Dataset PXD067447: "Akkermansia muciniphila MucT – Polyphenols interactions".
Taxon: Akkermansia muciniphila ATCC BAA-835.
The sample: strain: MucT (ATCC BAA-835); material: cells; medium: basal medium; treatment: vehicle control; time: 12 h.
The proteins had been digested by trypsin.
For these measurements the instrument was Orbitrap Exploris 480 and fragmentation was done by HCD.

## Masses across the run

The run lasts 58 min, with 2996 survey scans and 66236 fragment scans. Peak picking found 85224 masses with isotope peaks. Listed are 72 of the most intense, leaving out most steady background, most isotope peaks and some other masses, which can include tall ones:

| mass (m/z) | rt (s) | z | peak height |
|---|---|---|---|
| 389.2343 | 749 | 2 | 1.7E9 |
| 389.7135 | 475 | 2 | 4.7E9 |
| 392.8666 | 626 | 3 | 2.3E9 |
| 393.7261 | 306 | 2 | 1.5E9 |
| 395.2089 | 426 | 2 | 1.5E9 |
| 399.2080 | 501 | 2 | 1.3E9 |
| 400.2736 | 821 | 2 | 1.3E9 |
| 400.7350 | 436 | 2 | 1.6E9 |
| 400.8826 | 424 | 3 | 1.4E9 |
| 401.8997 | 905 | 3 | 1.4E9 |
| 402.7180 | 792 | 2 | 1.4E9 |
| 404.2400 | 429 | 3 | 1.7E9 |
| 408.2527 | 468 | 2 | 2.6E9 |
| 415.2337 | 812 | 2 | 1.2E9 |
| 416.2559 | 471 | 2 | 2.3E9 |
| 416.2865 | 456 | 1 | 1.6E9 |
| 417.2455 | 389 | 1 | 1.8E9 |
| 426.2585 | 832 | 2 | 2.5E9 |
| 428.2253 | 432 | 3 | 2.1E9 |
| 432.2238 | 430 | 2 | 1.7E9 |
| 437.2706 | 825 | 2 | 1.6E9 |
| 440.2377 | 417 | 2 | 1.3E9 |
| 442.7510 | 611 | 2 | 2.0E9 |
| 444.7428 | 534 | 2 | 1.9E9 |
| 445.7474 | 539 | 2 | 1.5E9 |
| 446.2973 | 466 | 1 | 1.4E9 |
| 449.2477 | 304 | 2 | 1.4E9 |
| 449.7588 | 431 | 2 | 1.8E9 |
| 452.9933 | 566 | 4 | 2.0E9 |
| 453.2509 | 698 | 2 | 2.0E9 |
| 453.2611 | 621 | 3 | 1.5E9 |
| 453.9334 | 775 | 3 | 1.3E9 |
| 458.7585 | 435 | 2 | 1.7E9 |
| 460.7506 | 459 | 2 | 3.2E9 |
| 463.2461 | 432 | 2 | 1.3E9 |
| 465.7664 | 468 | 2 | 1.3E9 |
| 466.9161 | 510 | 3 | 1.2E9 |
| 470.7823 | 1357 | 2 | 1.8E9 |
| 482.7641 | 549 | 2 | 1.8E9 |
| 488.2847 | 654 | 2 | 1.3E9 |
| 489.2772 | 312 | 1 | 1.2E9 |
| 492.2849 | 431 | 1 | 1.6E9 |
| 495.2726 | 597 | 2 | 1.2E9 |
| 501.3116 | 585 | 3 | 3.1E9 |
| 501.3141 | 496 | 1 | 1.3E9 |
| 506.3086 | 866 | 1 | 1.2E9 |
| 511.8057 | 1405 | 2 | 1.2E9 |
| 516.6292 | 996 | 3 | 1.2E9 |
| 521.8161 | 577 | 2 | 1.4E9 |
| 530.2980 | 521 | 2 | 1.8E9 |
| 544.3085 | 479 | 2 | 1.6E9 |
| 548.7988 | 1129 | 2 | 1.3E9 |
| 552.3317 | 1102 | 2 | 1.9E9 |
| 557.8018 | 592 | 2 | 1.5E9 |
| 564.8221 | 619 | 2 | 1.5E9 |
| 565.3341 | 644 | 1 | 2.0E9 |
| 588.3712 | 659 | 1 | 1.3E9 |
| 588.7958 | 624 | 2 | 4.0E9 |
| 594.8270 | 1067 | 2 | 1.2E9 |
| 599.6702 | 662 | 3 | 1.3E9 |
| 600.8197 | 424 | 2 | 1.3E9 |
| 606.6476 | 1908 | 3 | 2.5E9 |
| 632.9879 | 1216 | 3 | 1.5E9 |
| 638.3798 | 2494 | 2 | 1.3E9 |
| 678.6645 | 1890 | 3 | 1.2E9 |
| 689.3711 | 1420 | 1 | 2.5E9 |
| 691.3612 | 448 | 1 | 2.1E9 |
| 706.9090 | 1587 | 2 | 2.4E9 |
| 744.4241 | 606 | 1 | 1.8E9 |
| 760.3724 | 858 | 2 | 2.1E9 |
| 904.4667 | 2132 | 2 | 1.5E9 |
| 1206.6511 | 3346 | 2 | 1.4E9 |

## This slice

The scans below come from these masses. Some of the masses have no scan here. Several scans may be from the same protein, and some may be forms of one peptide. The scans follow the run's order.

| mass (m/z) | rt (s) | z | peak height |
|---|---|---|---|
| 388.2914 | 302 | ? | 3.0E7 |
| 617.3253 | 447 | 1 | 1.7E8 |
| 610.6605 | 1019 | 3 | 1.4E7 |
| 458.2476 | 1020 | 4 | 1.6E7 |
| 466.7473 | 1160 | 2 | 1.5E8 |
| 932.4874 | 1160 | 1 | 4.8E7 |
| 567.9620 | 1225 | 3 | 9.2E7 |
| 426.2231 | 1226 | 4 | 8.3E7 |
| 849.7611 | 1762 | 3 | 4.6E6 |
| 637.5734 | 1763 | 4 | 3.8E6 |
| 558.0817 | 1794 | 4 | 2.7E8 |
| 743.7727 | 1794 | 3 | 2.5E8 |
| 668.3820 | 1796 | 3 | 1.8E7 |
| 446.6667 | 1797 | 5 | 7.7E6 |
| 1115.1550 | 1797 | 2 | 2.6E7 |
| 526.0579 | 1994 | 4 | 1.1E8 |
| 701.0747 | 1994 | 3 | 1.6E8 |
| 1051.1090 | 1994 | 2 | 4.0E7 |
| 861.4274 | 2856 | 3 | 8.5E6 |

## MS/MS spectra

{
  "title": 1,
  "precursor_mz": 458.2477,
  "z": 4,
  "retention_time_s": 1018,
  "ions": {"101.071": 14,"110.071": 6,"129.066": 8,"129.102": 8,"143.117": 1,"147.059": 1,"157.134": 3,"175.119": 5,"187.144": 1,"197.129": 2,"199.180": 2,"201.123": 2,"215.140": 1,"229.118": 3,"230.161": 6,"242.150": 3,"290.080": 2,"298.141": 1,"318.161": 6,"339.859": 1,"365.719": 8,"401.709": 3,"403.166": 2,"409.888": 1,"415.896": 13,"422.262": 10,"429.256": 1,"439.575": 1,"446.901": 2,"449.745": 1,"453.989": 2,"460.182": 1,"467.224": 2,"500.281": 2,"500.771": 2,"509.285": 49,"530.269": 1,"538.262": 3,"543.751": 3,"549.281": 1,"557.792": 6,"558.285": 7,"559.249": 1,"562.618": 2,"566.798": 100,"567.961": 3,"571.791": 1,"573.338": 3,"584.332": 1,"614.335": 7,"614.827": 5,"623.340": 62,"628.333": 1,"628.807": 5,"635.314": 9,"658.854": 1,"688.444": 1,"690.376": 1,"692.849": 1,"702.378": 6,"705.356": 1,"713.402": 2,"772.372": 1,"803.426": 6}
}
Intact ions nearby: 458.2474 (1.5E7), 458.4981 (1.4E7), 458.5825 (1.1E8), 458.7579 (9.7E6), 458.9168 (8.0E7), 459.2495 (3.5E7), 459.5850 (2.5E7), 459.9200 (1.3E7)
Candidate peptides:
1. KLGFKGLAENHPAYER | very likely, 90%
From: Transcriptional regulator, MarR family with acetyltransferase activity (Amuc_0834, B2UQD2)
Fragment ions: {"y1": 175.12, "y3": 467.22, "y4": 538.26, "y5": 635.31, "y5 2+": 318.16, "y6": 772.37, "y9 2+": 543.75, "y11 2+": 628.81, "y12 2+": 692.85, "y14 3+": 530.27, "y15 3+": 567.96, "parent-NH3 4+": 453.99, "immonium H": 110.07}

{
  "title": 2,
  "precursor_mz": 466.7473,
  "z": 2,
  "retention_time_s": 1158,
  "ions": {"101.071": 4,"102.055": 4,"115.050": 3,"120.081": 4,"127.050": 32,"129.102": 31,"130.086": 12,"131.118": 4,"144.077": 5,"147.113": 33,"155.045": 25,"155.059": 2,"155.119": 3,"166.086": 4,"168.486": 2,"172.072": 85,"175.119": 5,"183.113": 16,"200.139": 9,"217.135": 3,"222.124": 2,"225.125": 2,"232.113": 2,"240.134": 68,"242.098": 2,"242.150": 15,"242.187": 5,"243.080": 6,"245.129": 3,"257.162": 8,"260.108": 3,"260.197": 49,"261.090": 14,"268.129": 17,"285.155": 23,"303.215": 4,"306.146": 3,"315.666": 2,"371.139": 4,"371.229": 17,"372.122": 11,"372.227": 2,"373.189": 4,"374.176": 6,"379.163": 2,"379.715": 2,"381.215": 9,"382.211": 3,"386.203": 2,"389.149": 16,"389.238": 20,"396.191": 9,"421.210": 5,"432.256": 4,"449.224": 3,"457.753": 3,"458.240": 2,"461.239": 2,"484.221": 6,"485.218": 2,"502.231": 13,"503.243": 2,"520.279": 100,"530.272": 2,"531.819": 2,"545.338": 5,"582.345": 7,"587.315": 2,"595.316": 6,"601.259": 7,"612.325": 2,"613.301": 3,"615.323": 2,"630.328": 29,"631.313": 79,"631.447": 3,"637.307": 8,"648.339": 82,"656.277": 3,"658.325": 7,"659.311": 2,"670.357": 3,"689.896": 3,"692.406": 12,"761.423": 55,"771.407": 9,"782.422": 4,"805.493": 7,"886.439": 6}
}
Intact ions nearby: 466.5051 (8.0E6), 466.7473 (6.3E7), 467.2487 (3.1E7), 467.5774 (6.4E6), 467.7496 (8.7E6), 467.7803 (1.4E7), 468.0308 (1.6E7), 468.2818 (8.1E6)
Candidate peptides:
1. GNIQMELK | near certain, 99%
From: Transcriptional regulator, MarR family with acetyltransferase activity (Amuc_0834, B2UQD2)
Fragment ions: {"y1": 147.11, "y2": 260.20, "y3": 389.24, "y4": 520.28, "y5": 648.34, "y6": 761.42, "y6 2+": 381.22, "b2": 172.07, "b3": 285.16, "y1-H2O": 129.10, "y1-NH3": 130.09, "y2-H2O": 242.19, "y3-H2O": 371.23, "y5-H2O": 630.33, "y5-NH3": 631.31, "y5-H2O 2+": 315.67, "b2-NH3": 155.05, "b3-NH3": 268.13, "b4-NH3": 396.19, "b6-NH3": 656.28, "a2": 144.08, "a3": 257.16, "QM-CO internal": 232.11, "IQ internal": 242.15, "ME-H2O internal": 243.08, "QM internal": 260.11, "ME internal": 261.09, "QME-H2O internal": 371.14, "IQM internal": 373.19, "MEL internal": 374.18, "QME internal": 389.15, "IQME internal": 502.23, "immonium Q": 101.07, "immonium E": 102.06}

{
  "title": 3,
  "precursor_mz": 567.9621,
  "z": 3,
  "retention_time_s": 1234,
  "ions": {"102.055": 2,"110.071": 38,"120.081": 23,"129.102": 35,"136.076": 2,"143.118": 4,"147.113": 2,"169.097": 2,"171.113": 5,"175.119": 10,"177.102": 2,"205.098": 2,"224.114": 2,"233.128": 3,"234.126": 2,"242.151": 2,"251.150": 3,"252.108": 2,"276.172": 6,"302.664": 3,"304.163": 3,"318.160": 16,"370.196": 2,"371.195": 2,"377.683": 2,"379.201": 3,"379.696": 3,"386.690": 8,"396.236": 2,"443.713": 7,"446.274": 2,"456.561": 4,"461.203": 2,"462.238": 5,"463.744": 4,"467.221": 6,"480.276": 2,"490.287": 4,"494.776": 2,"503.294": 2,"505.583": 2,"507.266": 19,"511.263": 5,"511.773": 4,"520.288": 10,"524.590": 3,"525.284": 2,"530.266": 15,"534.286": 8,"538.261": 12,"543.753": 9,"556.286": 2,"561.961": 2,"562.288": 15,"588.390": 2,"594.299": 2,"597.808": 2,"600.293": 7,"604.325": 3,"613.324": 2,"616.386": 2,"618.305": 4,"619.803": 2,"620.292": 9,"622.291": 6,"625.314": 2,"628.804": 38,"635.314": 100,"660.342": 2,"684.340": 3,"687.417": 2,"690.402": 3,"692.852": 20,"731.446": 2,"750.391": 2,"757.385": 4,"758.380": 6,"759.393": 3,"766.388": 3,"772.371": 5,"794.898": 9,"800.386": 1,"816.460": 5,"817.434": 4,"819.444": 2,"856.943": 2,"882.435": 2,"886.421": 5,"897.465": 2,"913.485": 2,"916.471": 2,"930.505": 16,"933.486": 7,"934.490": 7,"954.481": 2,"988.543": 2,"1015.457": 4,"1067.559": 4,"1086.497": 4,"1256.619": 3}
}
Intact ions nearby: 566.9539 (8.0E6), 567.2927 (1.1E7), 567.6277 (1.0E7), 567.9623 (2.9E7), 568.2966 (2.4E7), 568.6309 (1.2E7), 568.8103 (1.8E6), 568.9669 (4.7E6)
Relative to scan 1, the neutral mass is about 128.10 Da lighter. Shared peaks include scan 1's y4, y5, y5 2+, y6, y9 2+, y11 2+, y12 2+ and y14 3+.
Candidate peptides:
1. LGFKGLAENHPAYER | near certain, 99%
From: Transcriptional regulator, MarR family with acetyltransferase activity (Amuc_0834, B2UQD2)
Fragment ions: {"y1": 175.12, "y2": 304.16, "y3": 467.22, "y4": 538.26, "y5": 635.31, "y5 2+": 318.16, "y6": 772.37, "y6 2+": 386.69, "y7": 886.42, "y7 2+": 443.71, "y8": 1015.46, "y9": 1086.50, "y9 2+": 543.75, "y10 2+": 600.29, "y11": 1256.62, "y11 2+": 628.80, "y12 2+": 692.85, "y12 3+": 462.24, "y13 2+": 766.39, "y13 3+": 511.26, "y14 2+": 794.90, "y14 3+": 530.27, "b2": 171.11, "b4": 446.27, "b5": 503.29, "b6": 616.39, "b7": 687.42, "b8": 816.46, "b9": 930.51, "b10": 1067.56, "b10 2+": 534.29, "y6-H2O 2+": 377.68, "y11-H2O 2+": 619.80, "y11-NH3 2+": 620.29, "y12-NH3 2+": 684.34, "y13-H2O 2+": 757.39, "b9-NH3": 913.49, "b10-H2O 2+": 525.28, "a2": 143.12, "a6": 588.39, "parent-H2O 3+": 561.96, "parent-NH3 3+": 562.29, "PA internal": 169.10, "GF-CO internal": 177.10, "GF internal": 205.10, "NH-CO internal": 224.11, "GLA internal": 242.15, "NH internal": 252.11, "FK internal": 276.17, "GLAE internal": 371.20, "PAYE internal": 461.20, "immonium E": 102.06, "immonium H": 110.07, "immonium F": 120.08, "immonium Y": 136.08}

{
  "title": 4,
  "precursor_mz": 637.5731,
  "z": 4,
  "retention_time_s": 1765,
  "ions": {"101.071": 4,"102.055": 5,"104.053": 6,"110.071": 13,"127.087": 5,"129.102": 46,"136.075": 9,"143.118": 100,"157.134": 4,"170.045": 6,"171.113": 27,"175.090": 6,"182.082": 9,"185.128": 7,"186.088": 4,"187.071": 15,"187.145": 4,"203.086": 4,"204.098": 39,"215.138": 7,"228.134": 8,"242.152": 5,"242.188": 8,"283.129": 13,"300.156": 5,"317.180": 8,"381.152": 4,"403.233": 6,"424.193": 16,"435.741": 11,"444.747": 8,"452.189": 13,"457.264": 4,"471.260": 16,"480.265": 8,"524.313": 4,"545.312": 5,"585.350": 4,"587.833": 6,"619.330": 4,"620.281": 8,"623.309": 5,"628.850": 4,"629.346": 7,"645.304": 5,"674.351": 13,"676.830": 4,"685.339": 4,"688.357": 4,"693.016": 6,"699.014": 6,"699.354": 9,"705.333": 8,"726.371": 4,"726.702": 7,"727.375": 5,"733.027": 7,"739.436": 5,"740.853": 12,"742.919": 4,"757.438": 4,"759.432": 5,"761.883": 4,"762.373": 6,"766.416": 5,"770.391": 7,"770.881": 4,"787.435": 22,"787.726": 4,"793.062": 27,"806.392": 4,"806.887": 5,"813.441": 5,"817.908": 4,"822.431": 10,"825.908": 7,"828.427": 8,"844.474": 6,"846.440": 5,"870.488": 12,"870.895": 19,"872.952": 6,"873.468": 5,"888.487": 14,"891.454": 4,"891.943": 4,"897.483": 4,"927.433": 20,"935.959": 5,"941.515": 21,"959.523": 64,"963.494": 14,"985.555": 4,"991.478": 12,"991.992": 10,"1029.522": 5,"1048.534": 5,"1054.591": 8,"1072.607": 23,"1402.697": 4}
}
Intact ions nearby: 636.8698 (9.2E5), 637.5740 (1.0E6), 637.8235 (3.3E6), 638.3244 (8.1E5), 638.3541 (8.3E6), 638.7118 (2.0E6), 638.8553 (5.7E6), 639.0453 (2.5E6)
Candidate peptides:
1. GLAENHPAYERGNIQMELKITY | near certain, 99%
From: Transcriptional regulator, MarR family with acetyltransferase activity (Amuc_0834, B2UQD2)
Fragment ions: {"y1": 182.08, "y2": 283.13, "y4": 524.31, "y7": 897.48, "y16 2+": 963.49, "y17 3+": 688.36, "y18 3+": 726.37, "y20 3+": 793.06, "b2": 171.11, "b3": 242.15, "b13 2+": 705.33, "b14 2+": 761.88, "b15 2+": 825.91, "a2": 143.12, "ENH internal": 381.15, "AENH internal": 452.19, "immonium Q": 101.07, "immonium E": 102.06, "immonium M": 104.05, "immonium H": 110.07, "immonium Y": 136.08, "y18 3+ iso1": 726.70}
Probably co-isolated: AMTKLEITAINA (2+), giving b2 203.09, y2 204.10, b5 545.31, b8 888.49, b9 959.52, b10 1072.61

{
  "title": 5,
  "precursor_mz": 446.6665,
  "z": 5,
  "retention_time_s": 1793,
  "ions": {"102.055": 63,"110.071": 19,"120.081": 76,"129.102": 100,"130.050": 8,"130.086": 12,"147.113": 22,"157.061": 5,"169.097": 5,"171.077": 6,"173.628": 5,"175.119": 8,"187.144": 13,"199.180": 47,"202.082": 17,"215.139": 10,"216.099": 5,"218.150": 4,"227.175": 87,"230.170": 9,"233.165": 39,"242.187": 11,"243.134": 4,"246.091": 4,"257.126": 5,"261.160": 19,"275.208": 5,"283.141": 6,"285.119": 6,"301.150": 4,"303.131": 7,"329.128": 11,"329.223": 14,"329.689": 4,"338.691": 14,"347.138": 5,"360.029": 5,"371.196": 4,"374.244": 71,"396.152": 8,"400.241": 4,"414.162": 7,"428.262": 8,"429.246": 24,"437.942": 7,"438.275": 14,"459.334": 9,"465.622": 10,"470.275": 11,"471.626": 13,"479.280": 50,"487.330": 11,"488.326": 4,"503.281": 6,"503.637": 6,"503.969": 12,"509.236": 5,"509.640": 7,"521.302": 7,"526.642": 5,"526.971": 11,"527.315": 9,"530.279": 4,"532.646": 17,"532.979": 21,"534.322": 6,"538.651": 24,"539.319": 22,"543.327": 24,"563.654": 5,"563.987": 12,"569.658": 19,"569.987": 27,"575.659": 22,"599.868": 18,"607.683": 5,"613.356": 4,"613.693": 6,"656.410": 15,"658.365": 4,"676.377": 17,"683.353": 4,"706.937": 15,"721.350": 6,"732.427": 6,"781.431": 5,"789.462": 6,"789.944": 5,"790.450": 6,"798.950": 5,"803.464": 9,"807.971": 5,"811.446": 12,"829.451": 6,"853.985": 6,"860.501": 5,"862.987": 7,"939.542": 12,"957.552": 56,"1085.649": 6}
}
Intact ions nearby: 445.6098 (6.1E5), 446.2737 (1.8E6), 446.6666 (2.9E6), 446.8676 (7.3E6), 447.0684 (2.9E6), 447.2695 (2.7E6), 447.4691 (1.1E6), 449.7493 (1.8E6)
Candidate peptides:
1. ILFLESNTLLKPAIHTYKK | near certain, 99%
From: Transcriptional regulator, MarR family with acetyltransferase activity (Amuc_0834, B2UQD2)
Fragment ions: {"y1": 147.11, "y2": 275.21, "y3": 438.28, "y4": 539.32, "y5": 676.38, "y5 2+": 338.69, "y6": 789.46, "y7": 860.50, "y8": 957.55, "y8 2+": 479.28, "y9": 1085.65, "y9 2+": 543.33, "y10 2+": 599.87, "y11 2+": 656.41, "y11 3+": 437.94, "y12 2+": 706.94, "y12 3+": 471.63, "y13 3+": 509.64, "y14 3+": 538.65, "b2": 227.18, "b3": 374.24, "b4": 487.33, "y1-H2O": 129.10, "y1-NH3": 130.09, "y4-H2O 2+": 261.16, "y5-H2O": 658.37, "y5-H2O 2+": 329.69, "y8-H2O": 939.54, "y8-H2O 2+": 470.28, "y9-H2O 2+": 534.32, "y15-H2O 2+": 862.99, "a2": 199.18, "a4": 459.33, "PA internal": 169.10, "TL-CO internal": 187.14, "SN internal": 202.08, "TL internal": 215.14, "NT internal": 216.10, "LK internal": 242.19, "LE internal": 243.13, "SNT-H2O internal": 285.12, "SNT internal": 303.13, "PAIHTY internal": 683.35, "immonium E": 102.06, "immonium H": 110.07, "immonium F": 120.08}

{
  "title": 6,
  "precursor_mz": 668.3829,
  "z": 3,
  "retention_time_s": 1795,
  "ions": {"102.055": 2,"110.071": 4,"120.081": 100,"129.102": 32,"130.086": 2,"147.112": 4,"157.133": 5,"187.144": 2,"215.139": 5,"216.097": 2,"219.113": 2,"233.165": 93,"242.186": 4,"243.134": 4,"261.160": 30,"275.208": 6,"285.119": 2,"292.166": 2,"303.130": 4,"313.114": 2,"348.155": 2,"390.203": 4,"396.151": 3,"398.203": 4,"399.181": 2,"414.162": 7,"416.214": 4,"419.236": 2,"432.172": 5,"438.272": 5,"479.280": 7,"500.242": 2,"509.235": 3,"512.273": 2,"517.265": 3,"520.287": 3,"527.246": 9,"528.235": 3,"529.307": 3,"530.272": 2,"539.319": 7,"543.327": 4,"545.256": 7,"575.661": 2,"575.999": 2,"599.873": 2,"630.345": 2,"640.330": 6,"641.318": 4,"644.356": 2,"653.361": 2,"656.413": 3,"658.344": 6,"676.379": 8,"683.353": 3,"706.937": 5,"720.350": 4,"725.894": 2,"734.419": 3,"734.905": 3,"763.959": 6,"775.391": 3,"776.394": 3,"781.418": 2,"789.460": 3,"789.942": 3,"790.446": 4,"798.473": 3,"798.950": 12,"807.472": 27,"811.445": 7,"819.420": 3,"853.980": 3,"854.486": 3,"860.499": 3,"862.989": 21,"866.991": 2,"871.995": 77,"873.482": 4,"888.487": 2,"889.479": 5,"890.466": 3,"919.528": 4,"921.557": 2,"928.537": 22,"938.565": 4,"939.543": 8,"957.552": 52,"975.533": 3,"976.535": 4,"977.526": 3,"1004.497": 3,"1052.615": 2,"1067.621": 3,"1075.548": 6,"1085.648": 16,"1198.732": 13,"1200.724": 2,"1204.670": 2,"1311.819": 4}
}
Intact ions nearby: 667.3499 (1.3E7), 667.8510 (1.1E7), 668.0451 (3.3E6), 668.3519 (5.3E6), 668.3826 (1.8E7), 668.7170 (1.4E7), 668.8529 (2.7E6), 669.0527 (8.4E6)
Against scan 5, this peptide measures about 226.17 Da lighter. The two peak together, so the shorter may have broken off the longer in the ion source. Recurring here: that scan's y7, y8, y8 2+, y9, y9 2+, y10 2+, y11 2+ and y12 2+. Shifted by that mass: scan 5's b4 to 261.16 (b2 here).
Candidate peptides:
1. FLESNTLLKPAIHTYKK | near certain, 99%
From: Transcriptional regulator, MarR family with acetyltransferase activity (Amuc_0834, B2UQD2)
Fragment ions: {"y1": 147.11, "y2": 275.21, "y3": 438.27, "y4": 539.32, "y5": 676.38, "y6": 789.46, "y7": 860.50, "y8": 957.55, "y8 2+": 479.28, "y9": 1085.65, "y9 2+": 543.33, "y10": 1198.73, "y10 2+": 599.87, "y11": 1311.82, "y11 2+": 656.41, "y12 2+": 706.94, "y13 2+": 763.96, "y14 2+": 807.47, "y15 2+": 872.00, "y16 2+": 928.54, "b2": 261.16, "b3": 390.20, "y1-H2O": 129.10, "y1-NH3": 130.09, "y8-H2O": 939.54, "y14-H2O 2+": 798.47, "y15-H2O 2+": 862.99, "y16-H2O 2+": 919.53, "a2": 233.17, "TL-CO internal": 187.14, "TL internal": 215.14, "NT internal": 216.10, "LK internal": 242.19, "LE internal": 243.13, "SNT-H2O internal": 285.12, "YK internal": 292.17, "SNT internal": 303.13, "SNTL internal": 416.21, "ESNT internal": 432.17, "PAIHT internal": 520.29, "HTYK internal": 530.27, "PAIHTY internal": 683.35, "immonium E": 102.06, "immonium H": 110.07, "immonium F": 120.08}

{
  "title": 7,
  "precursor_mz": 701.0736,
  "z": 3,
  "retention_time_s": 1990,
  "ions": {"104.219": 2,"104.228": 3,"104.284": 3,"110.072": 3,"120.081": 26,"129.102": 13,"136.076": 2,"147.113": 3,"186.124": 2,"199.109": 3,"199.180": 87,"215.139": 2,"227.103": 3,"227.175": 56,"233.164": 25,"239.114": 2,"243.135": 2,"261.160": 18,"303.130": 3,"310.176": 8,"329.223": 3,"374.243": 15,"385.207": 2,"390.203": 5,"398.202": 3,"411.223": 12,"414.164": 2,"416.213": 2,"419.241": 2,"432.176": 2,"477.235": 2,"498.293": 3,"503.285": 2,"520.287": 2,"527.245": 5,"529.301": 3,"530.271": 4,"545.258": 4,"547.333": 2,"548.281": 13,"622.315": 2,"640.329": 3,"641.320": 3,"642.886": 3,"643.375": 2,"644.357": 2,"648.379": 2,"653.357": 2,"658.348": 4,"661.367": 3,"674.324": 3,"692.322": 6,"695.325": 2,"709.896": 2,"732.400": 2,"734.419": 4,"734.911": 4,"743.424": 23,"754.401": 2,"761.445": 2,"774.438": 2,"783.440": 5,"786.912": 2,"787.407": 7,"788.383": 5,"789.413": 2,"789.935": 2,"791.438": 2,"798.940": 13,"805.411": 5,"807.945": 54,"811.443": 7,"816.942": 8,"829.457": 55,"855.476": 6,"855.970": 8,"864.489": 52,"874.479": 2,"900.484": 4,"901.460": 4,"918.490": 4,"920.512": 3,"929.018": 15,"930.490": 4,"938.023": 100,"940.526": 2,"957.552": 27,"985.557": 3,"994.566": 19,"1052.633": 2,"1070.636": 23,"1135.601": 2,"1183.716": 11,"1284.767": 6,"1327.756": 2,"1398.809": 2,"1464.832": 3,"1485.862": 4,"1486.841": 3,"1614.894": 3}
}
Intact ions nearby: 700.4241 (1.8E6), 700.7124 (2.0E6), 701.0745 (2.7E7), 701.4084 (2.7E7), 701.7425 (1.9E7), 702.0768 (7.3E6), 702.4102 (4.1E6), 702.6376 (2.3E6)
Against scan 5, the neutral mass is about 128.10 Da lighter. The peaks in common include scan 5's b2, b3 and y1. Moved by the same mass: that scan's y3 to 310.18 (y2 here), y4 to 411.22 (y3 here), y5 to 548.28 (y4 here), y6 to 661.37 (y5 here), y7 to 732.40 (y6 here).
Candidate peptides:
1. ILFLESNTLLKPAIHTYK | near certain, 99%
From: Transcriptional regulator, MarR family with acetyltransferase activity (Amuc_0834, B2UQD2)
Fragment ions: {"y1": 147.11, "y2": 310.18, "y3": 411.22, "y4": 548.28, "y5": 661.37, "y6": 732.40, "y7": 829.46, "y8": 957.55, "y9": 1070.64, "y10": 1183.72, "y11": 1284.77, "y11 2+": 642.89, "y12": 1398.81, "y13 2+": 743.42, "y14": 1614.89, "y14 2+": 807.95, "y15 2+": 864.49, "y16 2+": 938.02, "y17 2+": 994.57, "b2": 227.18, "b3": 374.24, "b8": 918.49, "y1-H2O": 129.10, "y4-H2O": 530.27, "y7-H2O": 811.44, "y8-NH3": 940.53, "y9-H2O": 1052.63, "y13-H2O 2+": 734.42, "y13-NH3 2+": 734.91, "y14-H2O 2+": 798.94, "y15-H2O 2+": 855.48, "y15-NH3 2+": 855.97, "y16-H2O 2+": 929.02, "y17-H2O 2+": 985.56, "b8-H2O": 900.48, "b8-NH3": 901.46, "a2": 199.18, "TL internal": 215.14, "LF-CO internal": 233.16, "HT internal": 239.11, "LE internal": 243.14, "LF internal": 261.16, "SNT internal": 303.13, "FLE internal": 390.20, "SNTL internal": 416.21, "PAIH internal": 419.24, "FLES internal": 477.24, "LFLE internal": 503.29, "PAIHT internal": 520.29, "immonium H": 110.07, "immonium F": 120.08, "immonium Y": 136.08}

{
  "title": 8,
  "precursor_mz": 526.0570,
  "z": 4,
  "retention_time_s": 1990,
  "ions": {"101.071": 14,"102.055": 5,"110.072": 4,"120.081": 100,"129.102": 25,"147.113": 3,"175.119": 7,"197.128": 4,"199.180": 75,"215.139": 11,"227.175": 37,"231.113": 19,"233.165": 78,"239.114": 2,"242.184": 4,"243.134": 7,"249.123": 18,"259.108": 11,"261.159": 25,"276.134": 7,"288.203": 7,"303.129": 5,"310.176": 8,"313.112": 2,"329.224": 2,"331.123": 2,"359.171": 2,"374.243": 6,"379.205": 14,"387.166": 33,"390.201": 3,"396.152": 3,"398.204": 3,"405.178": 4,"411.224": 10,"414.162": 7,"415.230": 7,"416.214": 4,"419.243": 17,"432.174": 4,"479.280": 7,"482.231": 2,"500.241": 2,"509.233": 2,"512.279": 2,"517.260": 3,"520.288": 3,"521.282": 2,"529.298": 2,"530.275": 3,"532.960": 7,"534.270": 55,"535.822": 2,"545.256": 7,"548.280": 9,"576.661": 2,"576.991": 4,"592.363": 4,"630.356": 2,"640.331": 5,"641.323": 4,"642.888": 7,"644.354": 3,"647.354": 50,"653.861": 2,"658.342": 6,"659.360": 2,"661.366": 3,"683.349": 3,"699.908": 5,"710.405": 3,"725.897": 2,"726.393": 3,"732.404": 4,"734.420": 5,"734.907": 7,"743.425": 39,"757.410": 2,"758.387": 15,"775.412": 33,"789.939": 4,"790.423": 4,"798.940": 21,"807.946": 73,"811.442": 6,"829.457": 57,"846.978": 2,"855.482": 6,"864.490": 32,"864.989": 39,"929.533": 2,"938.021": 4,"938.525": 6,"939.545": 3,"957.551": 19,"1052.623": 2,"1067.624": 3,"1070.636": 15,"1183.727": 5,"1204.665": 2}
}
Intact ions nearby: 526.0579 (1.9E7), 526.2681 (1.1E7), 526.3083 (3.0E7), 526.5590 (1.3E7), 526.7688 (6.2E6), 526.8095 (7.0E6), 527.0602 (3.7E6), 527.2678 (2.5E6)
Same neutral mass as scan 7, in a different charge state and at about the same time. Shared peaks include that scan's y8, y9, y10, y11 2+, y13 2+, y14 2+, y15 2+ and y16 2+.
Candidate peptides:
1. ILFLESNTLLKPAIHTYK | near certain, 99%
From: Transcriptional regulator, MarR family with acetyltransferase activity (Amuc_0834, B2UQD2)
Fragment ions: {"y1": 147.11, "y2": 310.18, "y3": 411.22, "y4": 548.28, "y5": 661.37, "y6": 732.40, "y7": 829.46, "y7 2+": 415.23, "y8": 957.55, "y8 2+": 479.28, "y9": 1070.64, "y9 2+": 535.82, "y10": 1183.73, "y10 2+": 592.36, "y11 2+": 642.89, "y12 2+": 699.91, "y13 2+": 743.43, "y14 2+": 807.95, "y15 2+": 864.49, "y15 3+": 576.66, "y16 2+": 938.02, "b2": 227.18, "b3": 374.24, "y1-H2O": 129.10, "y4-H2O": 530.28, "y7-H2O": 811.44, "y8-H2O": 939.55, "y9-H2O": 1052.62, "y13-H2O 2+": 734.42, "y13-NH3 2+": 734.91, "y14-H2O 2+": 798.94, "y15-H2O 2+": 855.48, "a2": 199.18, "TL-H2O internal": 197.13, "TL internal": 215.14, "LF-CO internal": 233.17, "HT internal": 239.11, "LK internal": 242.18, "LE internal": 243.13, "LF internal": 261.16, "SNT internal": 303.13, "ESN-H2O internal": 313.11, "ESN internal": 331.12, "FLE internal": 390.20, "SNTL internal": 416.21, "ESNT internal": 432.17, "PAIHT internal": 520.29, "PAIHTY internal": 683.35, "immonium E": 102.06, "immonium H": 110.07, "immonium F": 120.08, "y15 3+ iso1": 576.99, "y15 2+ iso1": 864.99, "y16 2+ iso1": 938.53}
Probably co-isolated: EFQIDMLR (2+), giving y1 175.12, y2 288.20, b3 405.18, y3 419.24, y4 534.27, y5 647.35, y6 775.41

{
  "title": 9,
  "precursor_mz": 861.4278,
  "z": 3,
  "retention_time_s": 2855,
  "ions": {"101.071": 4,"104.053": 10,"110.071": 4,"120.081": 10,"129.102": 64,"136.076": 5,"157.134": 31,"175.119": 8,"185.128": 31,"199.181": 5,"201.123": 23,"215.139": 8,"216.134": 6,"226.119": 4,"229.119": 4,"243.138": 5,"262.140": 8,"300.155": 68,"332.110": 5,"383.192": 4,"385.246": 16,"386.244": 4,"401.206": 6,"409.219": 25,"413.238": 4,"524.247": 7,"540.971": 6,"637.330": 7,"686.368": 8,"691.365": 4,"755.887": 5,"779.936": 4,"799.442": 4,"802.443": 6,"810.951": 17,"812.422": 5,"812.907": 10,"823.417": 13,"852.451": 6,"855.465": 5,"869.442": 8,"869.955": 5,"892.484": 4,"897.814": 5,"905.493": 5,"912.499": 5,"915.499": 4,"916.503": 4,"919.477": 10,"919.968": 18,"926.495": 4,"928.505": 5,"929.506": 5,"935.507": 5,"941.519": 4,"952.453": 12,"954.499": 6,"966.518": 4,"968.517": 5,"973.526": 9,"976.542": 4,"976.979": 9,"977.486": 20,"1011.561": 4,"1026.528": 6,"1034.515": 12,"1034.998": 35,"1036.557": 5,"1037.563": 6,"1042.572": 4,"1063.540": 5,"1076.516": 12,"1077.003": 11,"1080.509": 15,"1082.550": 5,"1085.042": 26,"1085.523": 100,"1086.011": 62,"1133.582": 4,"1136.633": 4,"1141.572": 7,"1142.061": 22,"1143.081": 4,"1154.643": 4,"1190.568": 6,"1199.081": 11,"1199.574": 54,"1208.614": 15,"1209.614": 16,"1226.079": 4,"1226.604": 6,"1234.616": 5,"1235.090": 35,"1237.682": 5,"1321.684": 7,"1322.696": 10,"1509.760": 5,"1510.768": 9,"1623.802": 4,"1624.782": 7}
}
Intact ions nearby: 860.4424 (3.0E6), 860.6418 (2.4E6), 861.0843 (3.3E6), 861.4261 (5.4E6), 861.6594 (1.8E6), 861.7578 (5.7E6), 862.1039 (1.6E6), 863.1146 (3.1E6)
Candidate peptides: no peptide assigned
Several fragments fit a peptide of similar m/z: IADITDDTLNGMIKQEWLDSFR (3+), giving y1 175.12, b2 185.13, b3 300.16, y3 409.22, b4 413.24, y4 524.25, y5 637.33, y7 952.45, y8 1080.51, y10 1321.68, y12 1509.76, y13 1623.80

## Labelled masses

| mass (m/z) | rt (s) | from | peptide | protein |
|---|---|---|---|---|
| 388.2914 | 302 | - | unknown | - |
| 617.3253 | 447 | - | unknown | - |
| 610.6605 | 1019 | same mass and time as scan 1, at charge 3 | KLGFKGLAENHPAYER | Transcriptional regulator, MarR family with acetyltransferase activity (B2UQD2) |
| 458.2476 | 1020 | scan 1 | KLGFKGLAENHPAYER | Transcriptional regulator, MarR family with acetyltransferase activity (B2UQD2) |
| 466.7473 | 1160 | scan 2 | GNIQMELK | Transcriptional regulator, MarR family with acetyltransferase activity (B2UQD2) |
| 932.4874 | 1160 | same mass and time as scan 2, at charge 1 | GNIQMELK | Transcriptional regulator, MarR family with acetyltransferase activity (B2UQD2) |
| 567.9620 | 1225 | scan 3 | LGFKGLAENHPAYER | Transcriptional regulator, MarR family with acetyltransferase activity (B2UQD2) |
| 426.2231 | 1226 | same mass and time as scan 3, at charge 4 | LGFKGLAENHPAYER | Transcriptional regulator, MarR family with acetyltransferase activity (B2UQD2) |
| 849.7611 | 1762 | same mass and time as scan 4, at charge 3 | GLAENHPAYERGNIQMELKITY | Transcriptional regulator, MarR family with acetyltransferase activity (B2UQD2) |
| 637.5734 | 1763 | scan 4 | GLAENHPAYERGNIQMELKITY | Transcriptional regulator, MarR family with acetyltransferase activity (B2UQD2) |
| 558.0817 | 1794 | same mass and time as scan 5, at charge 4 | ILFLESNTLLKPAIHTYKK | Transcriptional regulator, MarR family with acetyltransferase activity (B2UQD2) |
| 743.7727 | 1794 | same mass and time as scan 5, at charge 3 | ILFLESNTLLKPAIHTYKK | Transcriptional regulator, MarR family with acetyltransferase activity (B2UQD2) |
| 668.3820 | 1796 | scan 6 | FLESNTLLKPAIHTYKK | Transcriptional regulator, MarR family with acetyltransferase activity (B2UQD2) |
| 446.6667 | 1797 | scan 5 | ILFLESNTLLKPAIHTYKK | Transcriptional regulator, MarR family with acetyltransferase activity (B2UQD2) |
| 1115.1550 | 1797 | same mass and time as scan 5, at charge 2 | ILFLESNTLLKPAIHTYKK | Transcriptional regulator, MarR family with acetyltransferase activity (B2UQD2) |
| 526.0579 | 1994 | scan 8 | ILFLESNTLLKPAIHTYK | Transcriptional regulator, MarR family with acetyltransferase activity (B2UQD2) |
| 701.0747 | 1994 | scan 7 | ILFLESNTLLKPAIHTYK | Transcriptional regulator, MarR family with acetyltransferase activity (B2UQD2) |
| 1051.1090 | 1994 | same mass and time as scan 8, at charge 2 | ILFLESNTLLKPAIHTYK | Transcriptional regulator, MarR family with acetyltransferase activity (B2UQD2) |
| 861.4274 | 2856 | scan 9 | unknown | - |

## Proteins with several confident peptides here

- Scans 1, 2, 3, 4, 5, 6, 7 and 8: 7 peptides of Transcriptional regulator, MarR family with acetyltransferase activity (Amuc_0834, B2UQD2). These scans cover residues 274-318 of its 318 residues.